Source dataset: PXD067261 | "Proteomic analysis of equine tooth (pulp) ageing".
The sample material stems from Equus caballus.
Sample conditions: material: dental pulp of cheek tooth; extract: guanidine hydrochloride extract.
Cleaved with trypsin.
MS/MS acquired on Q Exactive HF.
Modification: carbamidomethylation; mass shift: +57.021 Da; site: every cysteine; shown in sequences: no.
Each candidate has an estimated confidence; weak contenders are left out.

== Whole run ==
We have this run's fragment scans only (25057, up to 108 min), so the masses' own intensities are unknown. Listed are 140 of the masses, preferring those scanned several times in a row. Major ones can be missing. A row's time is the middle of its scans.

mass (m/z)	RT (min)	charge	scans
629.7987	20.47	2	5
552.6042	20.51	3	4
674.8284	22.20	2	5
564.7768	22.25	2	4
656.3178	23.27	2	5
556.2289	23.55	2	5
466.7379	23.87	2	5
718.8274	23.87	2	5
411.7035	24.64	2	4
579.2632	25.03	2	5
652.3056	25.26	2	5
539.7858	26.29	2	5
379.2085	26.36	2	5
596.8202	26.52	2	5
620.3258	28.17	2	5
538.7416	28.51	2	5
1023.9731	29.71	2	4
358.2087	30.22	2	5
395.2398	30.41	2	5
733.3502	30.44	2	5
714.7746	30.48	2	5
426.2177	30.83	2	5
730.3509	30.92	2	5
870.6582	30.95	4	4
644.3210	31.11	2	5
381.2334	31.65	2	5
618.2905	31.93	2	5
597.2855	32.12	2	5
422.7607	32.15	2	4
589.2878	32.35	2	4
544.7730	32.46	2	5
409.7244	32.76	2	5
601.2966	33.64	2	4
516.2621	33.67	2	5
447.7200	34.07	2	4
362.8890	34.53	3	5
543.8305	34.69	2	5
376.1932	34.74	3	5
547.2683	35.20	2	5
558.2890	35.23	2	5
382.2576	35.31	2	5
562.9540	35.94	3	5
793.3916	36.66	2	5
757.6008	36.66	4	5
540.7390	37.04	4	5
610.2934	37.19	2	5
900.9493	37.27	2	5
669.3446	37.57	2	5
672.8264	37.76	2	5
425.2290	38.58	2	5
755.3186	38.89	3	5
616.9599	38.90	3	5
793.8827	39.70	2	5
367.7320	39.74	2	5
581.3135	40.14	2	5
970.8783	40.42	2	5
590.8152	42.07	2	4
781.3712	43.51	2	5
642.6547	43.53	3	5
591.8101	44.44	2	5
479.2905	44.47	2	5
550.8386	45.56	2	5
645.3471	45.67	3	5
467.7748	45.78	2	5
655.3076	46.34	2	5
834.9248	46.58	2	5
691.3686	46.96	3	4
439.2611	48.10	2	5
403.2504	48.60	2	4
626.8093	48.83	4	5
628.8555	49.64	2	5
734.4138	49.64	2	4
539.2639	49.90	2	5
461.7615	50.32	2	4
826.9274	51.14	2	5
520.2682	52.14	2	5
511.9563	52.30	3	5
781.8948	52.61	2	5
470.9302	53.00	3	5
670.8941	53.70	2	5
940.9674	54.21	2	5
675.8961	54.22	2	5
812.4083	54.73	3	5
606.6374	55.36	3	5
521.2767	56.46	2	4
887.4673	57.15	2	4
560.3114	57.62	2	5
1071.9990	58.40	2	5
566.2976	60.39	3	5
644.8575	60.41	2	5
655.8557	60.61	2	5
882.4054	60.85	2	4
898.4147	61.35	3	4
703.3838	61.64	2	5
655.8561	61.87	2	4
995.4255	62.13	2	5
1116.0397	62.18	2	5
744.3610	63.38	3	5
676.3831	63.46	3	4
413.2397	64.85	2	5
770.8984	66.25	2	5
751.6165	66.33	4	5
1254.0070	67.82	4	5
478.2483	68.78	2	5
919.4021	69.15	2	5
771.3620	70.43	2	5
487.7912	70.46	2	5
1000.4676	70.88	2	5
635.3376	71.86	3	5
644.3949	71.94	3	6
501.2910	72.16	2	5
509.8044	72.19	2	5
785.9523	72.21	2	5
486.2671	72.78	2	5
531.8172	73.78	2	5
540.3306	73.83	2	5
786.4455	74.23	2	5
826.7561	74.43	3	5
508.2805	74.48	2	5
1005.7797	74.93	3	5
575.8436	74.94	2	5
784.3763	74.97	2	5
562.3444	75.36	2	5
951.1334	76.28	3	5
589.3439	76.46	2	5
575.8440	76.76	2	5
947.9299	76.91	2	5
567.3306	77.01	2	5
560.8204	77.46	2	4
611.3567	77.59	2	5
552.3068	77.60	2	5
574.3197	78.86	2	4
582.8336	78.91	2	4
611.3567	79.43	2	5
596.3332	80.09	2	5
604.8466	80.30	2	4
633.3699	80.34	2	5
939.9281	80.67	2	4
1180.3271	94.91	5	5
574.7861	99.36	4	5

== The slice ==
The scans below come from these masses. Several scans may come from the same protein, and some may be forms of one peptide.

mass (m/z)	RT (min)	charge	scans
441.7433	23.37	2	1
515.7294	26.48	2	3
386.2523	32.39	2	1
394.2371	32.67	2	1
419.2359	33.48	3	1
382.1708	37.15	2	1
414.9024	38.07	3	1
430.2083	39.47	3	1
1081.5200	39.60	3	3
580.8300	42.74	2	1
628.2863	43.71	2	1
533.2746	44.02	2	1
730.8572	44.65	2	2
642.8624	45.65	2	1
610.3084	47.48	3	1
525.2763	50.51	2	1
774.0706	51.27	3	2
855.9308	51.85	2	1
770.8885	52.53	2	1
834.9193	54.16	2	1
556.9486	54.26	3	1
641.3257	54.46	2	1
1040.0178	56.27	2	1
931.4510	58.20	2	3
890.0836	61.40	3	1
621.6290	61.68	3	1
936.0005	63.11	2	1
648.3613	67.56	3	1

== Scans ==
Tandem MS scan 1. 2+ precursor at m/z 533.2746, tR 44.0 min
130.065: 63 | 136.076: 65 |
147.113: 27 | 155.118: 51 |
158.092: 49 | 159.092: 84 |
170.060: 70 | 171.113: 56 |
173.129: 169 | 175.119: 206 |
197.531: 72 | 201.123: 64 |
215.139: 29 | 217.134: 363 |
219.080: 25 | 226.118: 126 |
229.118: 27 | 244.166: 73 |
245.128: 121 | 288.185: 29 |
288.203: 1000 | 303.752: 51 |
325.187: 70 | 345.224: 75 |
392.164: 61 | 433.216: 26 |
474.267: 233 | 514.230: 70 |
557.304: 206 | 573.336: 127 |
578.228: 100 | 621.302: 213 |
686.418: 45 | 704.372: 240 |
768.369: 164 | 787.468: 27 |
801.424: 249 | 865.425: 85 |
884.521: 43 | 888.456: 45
Candidates, best first: {"LSPFM(+15.99)ADIR": "confident, 99%"}
From: Filamin A (FLNA, F7BH02)
Fragment annotation:
y1-NH3: 158.092
a2: 173.129
y1: 175.119
b2: 201.123
int PF-CO: 217.134
int M(+15.99)A: 219.080
int DI: 229.118
int PF: 245.128
y2: 288.203
int PFM(+15.99): 392.164
y7++: 433.216
y4: 474.267
y5-CH4SO: 557.304
int PFM(+15.99)AD: 578.228
y5: 621.302
y6-CH4SO: 704.372
y6: 768.369
y7-CH4SO: 801.424
y7: 865.425
y8-CH4SO: 888.456
Probably mixed in: KAPQVSTPTLVEIGR [z=3] - y3 345.224, y5 573.336, y6 686.418, y7 787.468, y8 884.521

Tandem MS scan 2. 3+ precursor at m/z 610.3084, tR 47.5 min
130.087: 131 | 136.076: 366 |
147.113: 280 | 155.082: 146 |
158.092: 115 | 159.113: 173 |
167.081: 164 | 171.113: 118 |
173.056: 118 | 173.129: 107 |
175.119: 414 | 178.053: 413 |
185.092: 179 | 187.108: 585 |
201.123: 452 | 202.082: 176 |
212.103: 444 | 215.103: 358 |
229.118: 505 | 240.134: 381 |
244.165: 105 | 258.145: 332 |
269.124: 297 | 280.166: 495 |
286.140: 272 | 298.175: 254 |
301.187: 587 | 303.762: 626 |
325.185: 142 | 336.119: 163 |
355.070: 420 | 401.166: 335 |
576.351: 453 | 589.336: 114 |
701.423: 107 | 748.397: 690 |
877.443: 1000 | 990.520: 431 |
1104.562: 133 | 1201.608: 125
Candidates, best first: {"GDLDVAGPNLEGDFKGPK": "confident, 99%"}
From: AHNAK nucleoprotein (AHNAK, A0A3Q2HJF2)
Fragment annotation:
y1-NH3: 130.087
y1: 147.113
int GP: 155.082
int VA: 171.113
b2: 173.056
int DV-CO: 187.108
int DL-CO: 201.123
int PN: 212.103
int DV: 215.103
int DL: 229.118
y2: 244.165
a3: 258.145
int GPN: 269.124
y5-NH3++: 280.166
b3: 286.140
y3: 301.187
int PNL: 325.185
b4: 401.166
y5: 576.351
y7: 748.397
y8: 877.443
y9: 990.520
y10: 1104.562
y11: 1201.608

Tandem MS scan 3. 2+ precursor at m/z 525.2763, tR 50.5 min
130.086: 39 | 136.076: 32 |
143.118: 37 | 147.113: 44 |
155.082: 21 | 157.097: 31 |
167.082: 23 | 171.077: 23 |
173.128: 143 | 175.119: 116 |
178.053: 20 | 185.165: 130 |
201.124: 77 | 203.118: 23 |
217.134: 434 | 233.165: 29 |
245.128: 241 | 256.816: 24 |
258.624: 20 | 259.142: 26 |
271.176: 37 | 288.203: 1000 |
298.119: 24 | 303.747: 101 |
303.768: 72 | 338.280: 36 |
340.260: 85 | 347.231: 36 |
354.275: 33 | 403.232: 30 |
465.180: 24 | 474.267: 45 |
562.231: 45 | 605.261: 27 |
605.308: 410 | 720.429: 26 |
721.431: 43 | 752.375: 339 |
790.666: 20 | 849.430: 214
Against scan 1, this peptide measures about 16.00 Da lighter. Recurring here: scan 1's b2, y1, y2 and y4. Shifted by that mass: scan 1's y5 to 605.308, y6 to 752.375, y7 to 849.430.
Candidates, best first: {"LSPFMADIR": "confident, 99%"}
From: Filamin A (FLNA, F7BH02)
Fragment annotation:
a2: 173.128
y1: 175.119
b2: 201.124
int PF-CO: 217.134
int PF: 245.128
y2-NH3: 271.176
y2: 288.203
y3: 403.232
int FMAD: 465.180
y4: 474.267
int PFMAD: 562.231
y5: 605.308
y6: 752.375
y7: 849.430

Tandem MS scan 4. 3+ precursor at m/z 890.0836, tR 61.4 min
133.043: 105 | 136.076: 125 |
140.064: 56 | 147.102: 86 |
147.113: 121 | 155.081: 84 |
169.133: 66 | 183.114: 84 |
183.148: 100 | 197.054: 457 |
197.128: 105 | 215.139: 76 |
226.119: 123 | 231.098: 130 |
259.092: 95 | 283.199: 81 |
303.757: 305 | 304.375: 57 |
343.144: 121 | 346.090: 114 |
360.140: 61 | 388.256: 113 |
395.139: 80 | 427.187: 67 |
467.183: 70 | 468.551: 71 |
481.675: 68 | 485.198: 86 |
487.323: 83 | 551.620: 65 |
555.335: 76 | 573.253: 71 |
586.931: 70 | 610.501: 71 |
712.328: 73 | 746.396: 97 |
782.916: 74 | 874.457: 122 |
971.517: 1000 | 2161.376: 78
Candidates, best first: {"LTEEPLMCAYCVTEPGAGSDVAGIK": "fairly confident, 90%"}
From: Medium-chain specific acyl-CoA dehydrogenase, mitochondrial (ACADM, A0A3Q2HVF7)
Fragment annotation:
immonium C(cam): 133.043
immonium Y: 136.076
y1: 147.113
b2-H2O: 197.128
b2: 215.139
int PGA: 226.119
int TEE: 360.140
y4: 388.256
int CAY: 395.139
int PGAGSD: 485.198
y5: 487.323
int PLMCA: 573.253
y8: 746.396
y10: 874.457
y11: 971.517

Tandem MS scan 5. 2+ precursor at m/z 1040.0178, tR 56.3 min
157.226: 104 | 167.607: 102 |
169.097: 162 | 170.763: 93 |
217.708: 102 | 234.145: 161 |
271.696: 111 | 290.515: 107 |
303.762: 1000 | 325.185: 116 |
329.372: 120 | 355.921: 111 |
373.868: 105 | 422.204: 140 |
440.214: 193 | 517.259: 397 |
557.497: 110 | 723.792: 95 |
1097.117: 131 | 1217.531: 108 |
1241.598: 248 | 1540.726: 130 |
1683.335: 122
Candidates, best first: {"GDVPAVGLEGPDVDLQGPESK": "fairly confident, 90%"}
From: AHNAK nucleoprotein (AHNAK, A0A3Q2HJF2)
Fragment annotation:
y2: 234.145
int PAVG: 325.185
b5-H2O: 422.204
b5: 440.214
y5: 517.259
y12: 1241.598
y15: 1540.726

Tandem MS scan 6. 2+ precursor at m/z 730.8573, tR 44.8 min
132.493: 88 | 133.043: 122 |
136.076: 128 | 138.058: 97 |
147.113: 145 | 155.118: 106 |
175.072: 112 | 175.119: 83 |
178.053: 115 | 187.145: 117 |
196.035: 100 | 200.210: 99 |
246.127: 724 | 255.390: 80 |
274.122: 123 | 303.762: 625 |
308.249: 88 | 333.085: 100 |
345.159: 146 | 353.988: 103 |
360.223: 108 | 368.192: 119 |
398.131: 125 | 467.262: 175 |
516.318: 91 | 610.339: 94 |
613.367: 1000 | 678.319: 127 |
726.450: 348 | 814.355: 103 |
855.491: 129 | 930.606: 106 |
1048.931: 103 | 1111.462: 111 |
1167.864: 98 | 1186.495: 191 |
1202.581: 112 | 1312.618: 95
Candidates, best first: {"SSGCDVELPGVNVK": "confident, 99%"}
From: AHNAK nucleoprotein (AHNAK, A0A3Q2HJF2)
Fragment annotation:
immonium C(cam): 133.043
y1: 147.113
b2: 175.072
int GCD: 333.085
y3: 360.223
int PGVN: 368.192
int PGVNV: 467.262
y5: 516.318
y6: 613.367
y7: 726.450
y8: 855.491

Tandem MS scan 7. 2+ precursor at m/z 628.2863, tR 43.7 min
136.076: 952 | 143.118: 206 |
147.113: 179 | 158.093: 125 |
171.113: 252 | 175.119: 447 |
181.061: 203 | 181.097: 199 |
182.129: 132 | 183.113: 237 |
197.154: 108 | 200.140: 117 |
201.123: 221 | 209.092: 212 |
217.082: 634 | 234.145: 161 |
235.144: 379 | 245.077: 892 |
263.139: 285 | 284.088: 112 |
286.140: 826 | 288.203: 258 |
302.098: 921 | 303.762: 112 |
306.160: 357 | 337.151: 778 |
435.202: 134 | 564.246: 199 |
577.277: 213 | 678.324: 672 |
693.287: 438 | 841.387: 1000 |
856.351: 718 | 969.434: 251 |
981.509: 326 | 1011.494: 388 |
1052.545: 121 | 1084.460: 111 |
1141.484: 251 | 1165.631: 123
Candidates, best first: {"DEGLYTCELR": "confident, 99%"}
From: Thy-1 membrane glycoprotein (THY1, A0A9L0TJ45)
Fragment annotation:
immonium Y: 136.076
y1-NH3: 158.093
y1: 175.119
a2: 217.082
b2: 245.077
b3-H2O: 284.088
y2: 288.203
b3: 302.098
y4: 577.277
y5: 678.324
y6: 841.387
y8: 1011.494
Probably mixed in: LGDLYEEEMR [z=2] - b2 171.113, b3 286.140, y2 306.160, y3 435.202, y4 564.246, y5 693.287, y6 856.351, y7 969.434, y8 1084.460, y9 1141.484

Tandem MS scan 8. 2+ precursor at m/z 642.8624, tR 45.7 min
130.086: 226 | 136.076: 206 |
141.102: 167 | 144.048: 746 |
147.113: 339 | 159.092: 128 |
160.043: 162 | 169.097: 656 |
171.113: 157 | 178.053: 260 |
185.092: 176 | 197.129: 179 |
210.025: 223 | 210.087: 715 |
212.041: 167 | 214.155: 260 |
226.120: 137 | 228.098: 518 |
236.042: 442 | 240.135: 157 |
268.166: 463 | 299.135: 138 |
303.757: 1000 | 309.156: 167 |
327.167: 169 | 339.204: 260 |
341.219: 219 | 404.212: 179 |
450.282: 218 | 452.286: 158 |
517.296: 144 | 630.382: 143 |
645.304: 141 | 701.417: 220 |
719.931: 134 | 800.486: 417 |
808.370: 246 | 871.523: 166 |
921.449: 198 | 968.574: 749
Candidates, best first: {"GTSAPAVALLGAEK": "confident, 99%"}
From: Synaptopodin-2 (SYNPO2, F6QCJ5)
Fragment annotation:
y1-NH3: 130.086
y1: 147.113
b3-H2O: 228.098
int APA: 240.135
int PAV: 268.166
b4-H2O: 299.135
int SAPA: 327.167
int APAV: 339.204
y4: 404.212
int PAVAL: 452.286
y5: 517.296
y6: 630.382
y7: 701.417
y8: 800.486
y9: 871.523
y10: 968.574

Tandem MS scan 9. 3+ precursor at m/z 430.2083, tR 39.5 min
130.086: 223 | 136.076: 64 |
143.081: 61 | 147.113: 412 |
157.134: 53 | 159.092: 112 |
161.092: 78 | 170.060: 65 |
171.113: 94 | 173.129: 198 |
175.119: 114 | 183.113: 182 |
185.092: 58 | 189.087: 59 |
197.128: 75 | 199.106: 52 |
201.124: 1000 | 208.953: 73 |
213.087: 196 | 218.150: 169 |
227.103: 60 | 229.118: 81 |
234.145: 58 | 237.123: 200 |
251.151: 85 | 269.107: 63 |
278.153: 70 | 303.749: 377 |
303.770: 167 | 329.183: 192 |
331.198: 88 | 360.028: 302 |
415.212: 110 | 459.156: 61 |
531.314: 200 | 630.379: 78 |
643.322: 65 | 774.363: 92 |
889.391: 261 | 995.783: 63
Candidates, best first: {"ISTPDMDLHMK with an M+1 precursor": "confident, 99%"}
From: AHNAK nucleoprotein (AHNAK, A0A3Q2HJF2)
Fragment annotation:
y1-NH3: 130.086
y1: 147.113
int ST-CO: 161.092
int TP-CO: 171.113
a2: 173.129
b2-H2O: 183.113
int PD-CO: 185.092
int ST: 189.087
int TP: 199.106
b2: 201.124
int PD: 213.087
int DL: 229.118
int LH: 251.151
int HM: 269.107
y2: 278.153
y3: 415.212
int PDMD: 459.156
y5: 643.322
y6: 774.363
y7: 889.391

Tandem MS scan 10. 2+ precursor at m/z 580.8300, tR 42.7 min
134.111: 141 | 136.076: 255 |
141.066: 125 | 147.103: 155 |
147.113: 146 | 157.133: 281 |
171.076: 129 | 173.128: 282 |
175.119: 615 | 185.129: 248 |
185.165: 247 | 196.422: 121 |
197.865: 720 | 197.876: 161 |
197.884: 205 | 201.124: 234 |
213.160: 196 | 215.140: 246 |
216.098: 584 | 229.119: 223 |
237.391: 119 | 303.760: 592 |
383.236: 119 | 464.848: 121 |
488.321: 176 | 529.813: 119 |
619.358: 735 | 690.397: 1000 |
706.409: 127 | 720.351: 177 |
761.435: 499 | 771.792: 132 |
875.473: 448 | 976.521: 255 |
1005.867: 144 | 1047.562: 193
Candidates, best first: {"LATNAAMTVLR": "confident, 99%"}
From: T-complex protein 1 subunit theta (CCT8, A0A9L0T8Z9)
Fragment annotation:
a2: 157.133
int TV-CO: 173.128
y1: 175.119
b2: 185.129
int VL-CO: 185.165
int TV: 201.124
int VL: 213.160
int TN: 216.098
y4: 488.321
y5: 619.358
y6: 690.397
y7: 761.435
y8: 875.473
y9: 976.521
y10: 1047.562

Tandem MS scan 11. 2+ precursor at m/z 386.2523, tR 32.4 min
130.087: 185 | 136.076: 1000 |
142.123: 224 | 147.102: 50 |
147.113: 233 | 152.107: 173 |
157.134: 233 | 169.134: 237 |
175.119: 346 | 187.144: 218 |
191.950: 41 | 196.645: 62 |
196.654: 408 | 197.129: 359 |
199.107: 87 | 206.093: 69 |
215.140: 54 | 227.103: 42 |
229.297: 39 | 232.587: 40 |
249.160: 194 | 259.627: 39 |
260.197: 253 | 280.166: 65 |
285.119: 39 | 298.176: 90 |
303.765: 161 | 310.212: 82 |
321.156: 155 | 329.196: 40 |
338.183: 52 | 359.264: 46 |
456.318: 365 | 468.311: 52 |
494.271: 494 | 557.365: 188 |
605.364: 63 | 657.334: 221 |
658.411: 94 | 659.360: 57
Candidates, best first: {"LTTPVLK": "confident, 99%"}
From: T-complex protein 1 subunit theta (CCT8, A0A9L0T8Z9)
Fragment annotation:
y1-NH3: 130.087
y1: 147.113
a2: 187.144
b2-H2O: 197.129
b2: 215.140
y2: 260.197
b3-H2O: 298.176
int PVL: 310.212
y3: 359.264
y4: 456.318
y5: 557.365
y6: 658.411

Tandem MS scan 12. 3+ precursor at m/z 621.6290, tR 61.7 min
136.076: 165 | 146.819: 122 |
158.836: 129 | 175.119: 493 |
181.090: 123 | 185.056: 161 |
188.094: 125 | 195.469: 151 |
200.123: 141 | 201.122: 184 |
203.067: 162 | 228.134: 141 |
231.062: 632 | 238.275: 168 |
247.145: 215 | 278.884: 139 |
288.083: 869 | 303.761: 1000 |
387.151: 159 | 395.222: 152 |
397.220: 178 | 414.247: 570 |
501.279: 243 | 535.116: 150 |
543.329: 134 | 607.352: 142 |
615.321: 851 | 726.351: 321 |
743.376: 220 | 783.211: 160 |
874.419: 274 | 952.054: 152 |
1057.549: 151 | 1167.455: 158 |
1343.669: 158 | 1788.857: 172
Candidates, best first: {"DN(+0.98)GVFVQEVMQNSPAAR": "fairly confident, 95%"}
From: AHNAK nucleoprotein (AHNAK, A0A3Q2HJF2)
Fragment annotation:
y1: 175.119
a2: 203.067
int VQ: 228.134
b2: 231.062
int VF: 247.145
b3: 288.083
b4: 387.151
y4-NH3: 397.220
y4: 414.247
y5: 501.279
y6: 615.321
y7-NH3: 726.351
y7: 743.376
y8: 874.419

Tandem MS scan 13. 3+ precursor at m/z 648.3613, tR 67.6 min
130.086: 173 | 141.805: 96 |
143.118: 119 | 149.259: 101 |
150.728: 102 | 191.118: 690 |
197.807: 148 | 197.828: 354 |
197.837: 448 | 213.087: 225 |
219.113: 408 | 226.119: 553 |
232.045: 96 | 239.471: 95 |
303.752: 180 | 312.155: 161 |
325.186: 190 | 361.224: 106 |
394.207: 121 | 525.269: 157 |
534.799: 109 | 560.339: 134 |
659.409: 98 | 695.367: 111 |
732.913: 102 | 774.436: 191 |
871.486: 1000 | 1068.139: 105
Candidates, best first: {"AFGISAPQVSIPDVNVSLK with an M+1 precursor": "fairly confident, 90%"}
From: AHNAK nucleoprotein (AHNAK, A0A3Q2HJF2)
Fragment annotation:
y1-NH3: 130.086
a2: 191.118
int PD: 213.087
b2: 219.113
int PQ: 226.119
int PDV: 312.155
int PQV: 325.186
int PDVNV: 525.269
y5: 560.339
y6: 659.409
y7: 774.436
y8: 871.486

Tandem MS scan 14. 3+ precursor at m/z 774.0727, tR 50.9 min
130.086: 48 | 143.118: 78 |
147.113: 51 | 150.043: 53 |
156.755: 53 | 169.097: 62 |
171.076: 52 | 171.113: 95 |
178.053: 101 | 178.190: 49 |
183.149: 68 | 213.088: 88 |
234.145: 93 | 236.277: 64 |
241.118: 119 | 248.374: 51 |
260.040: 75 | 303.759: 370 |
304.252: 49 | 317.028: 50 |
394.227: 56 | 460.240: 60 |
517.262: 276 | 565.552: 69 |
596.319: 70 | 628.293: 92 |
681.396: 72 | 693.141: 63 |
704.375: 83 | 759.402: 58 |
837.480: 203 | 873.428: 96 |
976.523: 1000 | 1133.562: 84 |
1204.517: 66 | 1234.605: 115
Compared with scan 5, this peptide measures about 241.18 Da heavier. Recurring here: that scan's y2 and y5. Shifted by that mass: scan 5's b5 to 681.396 (b7 here).
Candidates, best first: {"IKGDVPAVGLEGPDVDLQGPESK": "fairly confident, 90%"}
From: AHNAK nucleoprotein (AHNAK, A0A3Q2HJF2)
Fragment annotation:
y1-NH3: 130.086
y1: 147.113
y2: 234.145
y4: 460.240
y5: 517.262
y6-NH3: 628.293
b7: 681.396
b9: 837.480
y8: 873.428

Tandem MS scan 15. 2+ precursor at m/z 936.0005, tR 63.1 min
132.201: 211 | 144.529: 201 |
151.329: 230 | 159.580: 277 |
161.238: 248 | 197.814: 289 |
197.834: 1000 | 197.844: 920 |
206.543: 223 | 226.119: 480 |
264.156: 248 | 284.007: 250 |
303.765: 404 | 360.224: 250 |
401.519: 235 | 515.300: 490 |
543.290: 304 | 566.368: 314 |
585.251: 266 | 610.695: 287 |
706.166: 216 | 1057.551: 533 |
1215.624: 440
Candidates, best first: {"LPQFGISAPGSDLDINVK": "tentative, 60%"}
From: AHNAK nucleoprotein (AHNAK, A0A3Q2HJF2), if the peptide is right
Fragment annotation:
y3: 360.224
a5: 515.300
b5: 543.290
y10: 1057.551
y12: 1215.624

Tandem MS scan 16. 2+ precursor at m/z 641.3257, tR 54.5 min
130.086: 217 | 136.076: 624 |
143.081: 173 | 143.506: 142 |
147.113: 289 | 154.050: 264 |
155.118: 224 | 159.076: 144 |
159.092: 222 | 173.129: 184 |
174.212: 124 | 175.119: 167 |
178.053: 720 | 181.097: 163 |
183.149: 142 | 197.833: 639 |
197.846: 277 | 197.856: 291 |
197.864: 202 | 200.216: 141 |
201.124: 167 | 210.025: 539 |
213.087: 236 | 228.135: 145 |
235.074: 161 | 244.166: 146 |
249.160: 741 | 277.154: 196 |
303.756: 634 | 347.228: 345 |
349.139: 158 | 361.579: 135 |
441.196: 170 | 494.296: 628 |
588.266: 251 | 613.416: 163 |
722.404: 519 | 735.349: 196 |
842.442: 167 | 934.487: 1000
Candidates, best first: {"ISM(+15.99)PDLDFSLK": "confident, 99%"}
From: AHNAK nucleoprotein (AHNAK, A0A3Q2HJF2)
Fragment annotation:
y1-NH3: 130.086
y1: 147.113
a2: 173.129
b2: 201.124
y3: 347.228
int PDLD: 441.196
y4: 494.296
int PDLDF: 588.266
y6: 722.404
y8: 934.487

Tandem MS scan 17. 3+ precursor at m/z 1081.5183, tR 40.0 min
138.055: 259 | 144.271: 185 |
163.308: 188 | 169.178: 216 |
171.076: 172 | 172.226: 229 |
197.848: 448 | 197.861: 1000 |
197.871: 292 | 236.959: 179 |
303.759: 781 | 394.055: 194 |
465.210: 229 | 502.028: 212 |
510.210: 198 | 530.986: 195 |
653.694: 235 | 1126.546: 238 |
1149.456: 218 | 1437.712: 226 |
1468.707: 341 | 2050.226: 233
Candidates, best first: unassigned

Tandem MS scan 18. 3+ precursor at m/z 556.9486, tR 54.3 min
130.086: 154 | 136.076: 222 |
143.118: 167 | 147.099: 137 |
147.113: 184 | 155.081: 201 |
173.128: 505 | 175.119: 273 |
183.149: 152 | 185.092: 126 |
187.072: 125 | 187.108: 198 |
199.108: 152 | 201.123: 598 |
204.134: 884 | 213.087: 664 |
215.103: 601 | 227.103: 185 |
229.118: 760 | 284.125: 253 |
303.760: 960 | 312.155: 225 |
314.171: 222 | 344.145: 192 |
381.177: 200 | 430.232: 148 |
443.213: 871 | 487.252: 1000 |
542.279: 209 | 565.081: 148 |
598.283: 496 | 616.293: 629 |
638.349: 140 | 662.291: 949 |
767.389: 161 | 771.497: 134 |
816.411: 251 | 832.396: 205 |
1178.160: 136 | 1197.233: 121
Candidates, best first: {"VDVEVPDVSIEGPEGK": "confident, 99%"}
From: AHNAK nucleoprotein (AHNAK, A0A3Q2HJF2)
Fragment annotation:
y1-NH3: 130.086
y1: 147.113
int GP: 155.081
int SI-CO: 173.128
int PD-CO: 185.092
int EG: 187.072
a2: 187.108
int PE-CO: 199.108
int SI: 201.123
y2: 204.134
int PD: 213.087
b2: 215.103
int PE: 227.103
int VE: 229.118
int EGP: 284.125
int VPD: 312.155
b3: 314.171
int DVE: 344.145
y4: 430.232
b4: 443.213
y5: 487.252
b5: 542.279
y6-H2O: 598.283
y6: 616.293
y8: 816.411

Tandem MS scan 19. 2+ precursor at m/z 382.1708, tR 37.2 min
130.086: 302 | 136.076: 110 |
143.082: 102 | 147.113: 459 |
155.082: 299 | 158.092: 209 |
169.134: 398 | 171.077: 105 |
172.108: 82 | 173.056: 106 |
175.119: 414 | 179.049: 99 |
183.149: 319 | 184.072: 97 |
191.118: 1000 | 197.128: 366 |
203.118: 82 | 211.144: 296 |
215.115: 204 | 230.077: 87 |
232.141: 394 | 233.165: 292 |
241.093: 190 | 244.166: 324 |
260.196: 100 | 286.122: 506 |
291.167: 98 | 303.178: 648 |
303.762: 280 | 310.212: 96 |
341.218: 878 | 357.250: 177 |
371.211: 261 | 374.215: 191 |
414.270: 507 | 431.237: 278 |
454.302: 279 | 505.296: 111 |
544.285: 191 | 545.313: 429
Candidates, best first: not identified

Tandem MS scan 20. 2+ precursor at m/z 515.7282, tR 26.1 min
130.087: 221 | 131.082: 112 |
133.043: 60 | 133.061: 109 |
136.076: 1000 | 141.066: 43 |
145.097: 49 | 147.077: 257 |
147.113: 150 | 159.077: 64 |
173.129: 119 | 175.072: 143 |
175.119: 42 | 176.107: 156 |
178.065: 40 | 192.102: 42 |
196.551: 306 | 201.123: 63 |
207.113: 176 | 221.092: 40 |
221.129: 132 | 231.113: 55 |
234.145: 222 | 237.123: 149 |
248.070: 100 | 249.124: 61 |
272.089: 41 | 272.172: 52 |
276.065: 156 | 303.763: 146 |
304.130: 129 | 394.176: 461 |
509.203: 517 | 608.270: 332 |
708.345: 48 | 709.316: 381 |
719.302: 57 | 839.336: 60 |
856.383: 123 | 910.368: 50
Candidates, best first: {"SSFTVDCSK": "confident, 99%"}
From: Filamin A (FLNA, F7BH02)
Fragment annotation:
y1-NH3: 130.087
immonium C(cam): 133.043
a2: 147.077
y1: 147.113
int TV-CO: 173.129
b2: 175.072
int TV: 201.123
int FT-CO: 221.129
int FT-H2O: 231.113
y2: 234.145
int CS: 248.070
int FT: 249.124
int DC: 276.065
b3-H2O: 304.130
y3: 394.176
y4: 509.203
y5: 608.270
y6: 709.316
y7: 856.383

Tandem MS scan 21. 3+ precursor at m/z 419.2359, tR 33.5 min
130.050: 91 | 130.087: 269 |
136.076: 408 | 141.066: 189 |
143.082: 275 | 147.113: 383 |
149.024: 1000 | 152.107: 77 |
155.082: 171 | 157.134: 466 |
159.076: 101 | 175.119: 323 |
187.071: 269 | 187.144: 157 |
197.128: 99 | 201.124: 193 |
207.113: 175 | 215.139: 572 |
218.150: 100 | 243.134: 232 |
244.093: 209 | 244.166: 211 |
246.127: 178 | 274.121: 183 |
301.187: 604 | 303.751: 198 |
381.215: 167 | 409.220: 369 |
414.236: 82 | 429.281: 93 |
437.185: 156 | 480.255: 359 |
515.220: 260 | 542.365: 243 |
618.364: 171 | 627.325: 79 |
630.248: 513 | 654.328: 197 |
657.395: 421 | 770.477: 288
Candidates, best first: {"LEGGELDLKGPK": "confident, 99%"}
From: AHNAK nucleoprotein (AHNAK, A0A3Q2HJF2)
Fragment annotation:
y1-NH3: 130.087
y1: 147.113
a2: 215.139
b2: 243.134
int EGG: 244.093
y2: 244.166
y3: 301.187
int DLKG: 414.236
y4: 429.281
y5: 542.365
y6: 657.395
y7: 770.477

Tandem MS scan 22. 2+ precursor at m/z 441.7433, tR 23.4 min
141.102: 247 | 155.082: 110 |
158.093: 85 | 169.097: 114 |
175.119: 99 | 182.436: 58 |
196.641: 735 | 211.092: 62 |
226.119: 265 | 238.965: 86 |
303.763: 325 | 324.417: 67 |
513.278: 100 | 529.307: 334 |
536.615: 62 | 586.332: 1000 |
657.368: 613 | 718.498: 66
Candidates, best first: {"GAPAEPGKR": "fairly confident, 90%"}
From: IKBKB interacting protein (IKBIP, A0A3Q2LIQ6)
Fragment annotation:
int AP-CO: 141.102
int PG: 155.082
y1-NH3: 158.093
int AP: 169.097
y1: 175.119
b3: 226.119
y5: 586.332
y6: 657.368

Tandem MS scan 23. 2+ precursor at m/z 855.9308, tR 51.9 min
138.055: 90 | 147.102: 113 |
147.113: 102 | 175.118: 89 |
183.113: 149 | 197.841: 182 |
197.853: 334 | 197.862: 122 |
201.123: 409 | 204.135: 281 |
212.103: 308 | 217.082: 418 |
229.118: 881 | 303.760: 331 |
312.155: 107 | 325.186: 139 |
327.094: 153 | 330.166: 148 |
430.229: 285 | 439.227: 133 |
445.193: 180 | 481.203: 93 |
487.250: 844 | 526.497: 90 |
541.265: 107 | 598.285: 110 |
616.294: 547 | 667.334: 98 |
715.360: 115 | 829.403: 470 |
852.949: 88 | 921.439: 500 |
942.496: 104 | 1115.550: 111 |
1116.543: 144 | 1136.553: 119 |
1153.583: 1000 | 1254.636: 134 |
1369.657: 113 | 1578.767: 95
Candidates, best first: {"LDIDTPNINVEGPEGK": "confident, 99%"}
From: AHNAK nucleoprotein (AHNAK, A0A3Q2HJF2)
Fragment annotation:
y1: 147.113
a2: 201.123
y2: 204.135
int PN: 212.103
int DT: 217.082
b2: 229.118
int IDT-H2O: 312.155
int PNI: 325.186
int IDT: 330.166
y4: 430.229
int PNIN: 439.227
int DIDT: 445.193
y5: 487.250
y6-H2O: 598.285
y6: 616.294
y7: 715.360
y8: 829.403
y9: 942.496
y11-NH3: 1136.553
y11: 1153.583
y12: 1254.636
y13: 1369.657

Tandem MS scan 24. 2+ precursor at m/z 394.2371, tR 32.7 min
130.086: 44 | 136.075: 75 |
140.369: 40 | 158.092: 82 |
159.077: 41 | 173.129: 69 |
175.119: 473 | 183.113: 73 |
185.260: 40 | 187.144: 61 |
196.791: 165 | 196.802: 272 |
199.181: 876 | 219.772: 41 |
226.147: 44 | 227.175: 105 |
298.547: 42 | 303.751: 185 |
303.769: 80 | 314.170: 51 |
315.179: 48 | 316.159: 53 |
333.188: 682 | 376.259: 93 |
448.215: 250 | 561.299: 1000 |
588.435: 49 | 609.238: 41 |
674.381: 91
Candidates, best first: {"LILDSAR": "confident, 99%"}
From: Transketolase (TKT, A0A9L0SW60)
Fragment annotation:
y1-NH3: 158.092
int SA: 159.077
y1: 175.119
a2: 199.181
b2: 227.175
y3-H2O: 315.179
y3-NH3: 316.159
y3: 333.188
y4: 448.215
y5: 561.299
y6: 674.381

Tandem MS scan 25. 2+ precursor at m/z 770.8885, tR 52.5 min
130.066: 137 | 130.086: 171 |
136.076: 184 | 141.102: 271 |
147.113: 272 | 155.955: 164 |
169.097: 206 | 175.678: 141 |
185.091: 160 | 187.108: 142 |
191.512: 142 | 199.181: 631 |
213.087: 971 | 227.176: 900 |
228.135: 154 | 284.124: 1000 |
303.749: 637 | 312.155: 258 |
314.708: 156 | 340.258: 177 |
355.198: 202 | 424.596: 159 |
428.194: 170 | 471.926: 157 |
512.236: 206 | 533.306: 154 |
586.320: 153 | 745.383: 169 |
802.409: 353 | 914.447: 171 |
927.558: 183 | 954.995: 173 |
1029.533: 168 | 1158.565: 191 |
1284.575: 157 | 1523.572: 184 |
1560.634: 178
Candidates, best first: {"APDVEVQGPDWSLK": "confident, 99%"}
From: AHNAK nucleoprotein (AHNAK, A0A3Q2HJF2)
Fragment annotation:
y1-NH3: 130.086
a2: 141.102
y1: 147.113
b2: 169.097
b3: 284.124
int PDV: 312.155
b5: 512.236
y4: 533.306
y6: 745.383
y7: 802.409
y9: 1029.533
y10: 1158.565

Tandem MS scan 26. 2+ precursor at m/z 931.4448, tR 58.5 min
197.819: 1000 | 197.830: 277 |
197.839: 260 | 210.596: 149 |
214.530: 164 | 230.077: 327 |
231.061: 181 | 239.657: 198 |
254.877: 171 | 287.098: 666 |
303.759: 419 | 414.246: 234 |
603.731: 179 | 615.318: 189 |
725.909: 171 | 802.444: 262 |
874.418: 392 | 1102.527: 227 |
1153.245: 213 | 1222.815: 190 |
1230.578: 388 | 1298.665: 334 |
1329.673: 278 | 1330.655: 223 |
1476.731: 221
Compared with scan 12, this peptide measures about 0.99 Da lighter. Recurring here: scan 12's y4, y6 and y8. Shifted by that mass: scan 12's b2 to 230.077, b3 to 287.098.
Candidates, best first: {"DNGVFVQEVMQNSPAAR": "confident, 99%"}
From: AHNAK nucleoprotein (AHNAK, A0A3Q2HJF2)
Fragment annotation:
b2: 230.077
b3: 287.098
y4: 414.246
y6: 615.318
y8: 874.418
y10: 1102.527
y11: 1230.578
y12: 1329.673
y13: 1476.731

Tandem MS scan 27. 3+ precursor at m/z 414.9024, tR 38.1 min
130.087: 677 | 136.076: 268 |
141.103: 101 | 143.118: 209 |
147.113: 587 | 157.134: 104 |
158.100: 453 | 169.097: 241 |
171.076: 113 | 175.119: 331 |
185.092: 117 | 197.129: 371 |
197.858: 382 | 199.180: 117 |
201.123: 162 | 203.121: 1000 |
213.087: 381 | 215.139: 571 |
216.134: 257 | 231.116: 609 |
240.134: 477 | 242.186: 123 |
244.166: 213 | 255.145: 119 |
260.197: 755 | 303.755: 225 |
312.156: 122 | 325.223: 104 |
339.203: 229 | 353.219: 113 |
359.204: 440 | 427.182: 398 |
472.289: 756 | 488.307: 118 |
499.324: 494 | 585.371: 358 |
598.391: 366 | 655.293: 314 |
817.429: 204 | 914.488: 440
Candidates, best first: {"ISKPDVDLDLK": "confident, 99%"}
From: AHNAK nucleoprotein (AHNAK, A0A3Q2HJF2)
Fragment annotation:
y1-NH3: 130.087
y1: 147.113
b2: 201.123
y2-H2O: 242.186
y2: 260.197
int PDV: 312.156
int PDVD: 427.182
y4: 488.307
int PDVDLD: 655.293
y7: 817.429
y8: 914.488

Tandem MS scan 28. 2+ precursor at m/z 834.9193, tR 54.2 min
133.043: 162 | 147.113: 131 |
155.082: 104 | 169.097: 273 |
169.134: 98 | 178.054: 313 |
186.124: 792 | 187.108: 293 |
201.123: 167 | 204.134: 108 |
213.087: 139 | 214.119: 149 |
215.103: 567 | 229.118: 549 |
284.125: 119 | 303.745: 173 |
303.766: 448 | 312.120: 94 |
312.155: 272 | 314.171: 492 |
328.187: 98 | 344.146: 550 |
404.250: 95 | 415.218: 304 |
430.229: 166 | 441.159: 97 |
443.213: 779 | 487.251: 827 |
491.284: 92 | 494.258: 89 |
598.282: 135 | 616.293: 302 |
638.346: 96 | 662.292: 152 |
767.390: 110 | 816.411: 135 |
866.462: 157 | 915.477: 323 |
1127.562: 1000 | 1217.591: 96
Same neutral mass as scan 18, at another charge and at about the same time. Shared peaks include that scan's b3, b4, y1, y2, y4, y5, y6 and y8.
Candidates, best first: {"VDVEVPDVSIEGPEGK": "confident, 99%"}
From: AHNAK nucleoprotein (AHNAK, A0A3Q2HJF2)
Fragment annotation:
y1: 147.113
int GP: 155.082
y2-H2O: 186.124
a2: 187.108
int SI: 201.123
y2: 204.134
int PD: 213.087
b2: 215.103
int VE: 229.118
int EGP: 284.125
int VPD: 312.155
b3: 314.171
int VEV: 328.187
int DVE: 344.146
a4: 415.218
y4: 430.229
b4: 443.213
y5: 487.251
y6-H2O: 598.282
y6: 616.293
y8: 816.411
y9: 915.477
y11: 1127.562
Probably mixed in: NVQAEEMVEFSSGLK [z=2] - b2 214.119, y4 404.250, y5 491.284, y6 638.346, y7 767.390, y8 866.462

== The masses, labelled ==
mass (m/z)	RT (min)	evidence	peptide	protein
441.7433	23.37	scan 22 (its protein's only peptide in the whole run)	GAPAEPGKR	IKBIP (rests on one peptide)
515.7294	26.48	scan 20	SSFTVDCSK	FLNA
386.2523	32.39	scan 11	LTTPVLK	CCT8
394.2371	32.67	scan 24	LILDSAR	TKT
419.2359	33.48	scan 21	LEGGELDLKGPK	AHNAK
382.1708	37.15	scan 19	not assigned	-
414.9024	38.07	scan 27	ISKPDVDLDLK	AHNAK
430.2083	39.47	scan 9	ISTPDMDLHMK with an M+1 precursor	AHNAK
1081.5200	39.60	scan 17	not assigned	-
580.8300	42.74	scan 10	LATNAAMTVLR	CCT8
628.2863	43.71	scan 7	DEGLYTCELR	THY1
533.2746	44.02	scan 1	LSPFM(+15.99)ADIR	FLNA
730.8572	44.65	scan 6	SSGCDVELPGVNVK	AHNAK
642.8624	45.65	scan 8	GTSAPAVALLGAEK	SYNPO2
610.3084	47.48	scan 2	GDLDVAGPNLEGDFKGPK	AHNAK
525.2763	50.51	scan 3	LSPFMADIR	FLNA
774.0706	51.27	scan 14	IKGDVPAVGLEGPDVDLQGPESK	AHNAK
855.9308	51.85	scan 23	LDIDTPNINVEGPEGK	AHNAK
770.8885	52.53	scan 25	APDVEVQGPDWSLK	AHNAK
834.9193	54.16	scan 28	VDVEVPDVSIEGPEGK	AHNAK
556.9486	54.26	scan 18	VDVEVPDVSIEGPEGK	AHNAK
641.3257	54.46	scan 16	ISM(+15.99)PDLDFSLK	AHNAK
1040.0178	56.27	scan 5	GDVPAVGLEGPDVDLQGPESK	AHNAK
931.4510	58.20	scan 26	DNGVFVQEVMQNSPAAR	AHNAK
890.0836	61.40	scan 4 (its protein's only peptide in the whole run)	LTEEPLMCAYCVTEPGAGSDVAGIK	ACADM (rests on one peptide)
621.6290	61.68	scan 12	DN(+0.98)GVFVQEVMQNSPAAR	AHNAK
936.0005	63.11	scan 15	LPQFGISAPGSDLDINVK (uncertain)	AHNAK, if the peptide is right
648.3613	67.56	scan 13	AFGISAPQVSIPDVNVSLK with an M+1 precursor	AHNAK

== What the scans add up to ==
- Scans 1, 3 and 20: 2 peptides of Filamin A (FLNA, F7BH02). These scans cover residues 656-664 and 2576-2584 of its 2647 residues.
- Scans 2, 5, 6, 9, 12, 13, 14, 16, 18, 21, 23, 25, 26, 27 and 28: 13 peptides of AHNAK nucleoprotein (AHNAK, A0A3Q2HJF2). These scans cover residues 30-46, 913-928, 946-956, 1112-1125, 3420-3437, 4374-4384, 4415-4430, 4838-4848, 4926-4937, 5175-5193, 5197-5219 and 5498-5511 of its 5885 residues. Scan 15 may belong here too.
- Scans 10 and 11: 2 peptides of T-complex protein 1 subunit theta (CCT8, A0A9L0T8Z9). These scans cover residues 336-342 and 510-520 of its 627 residues.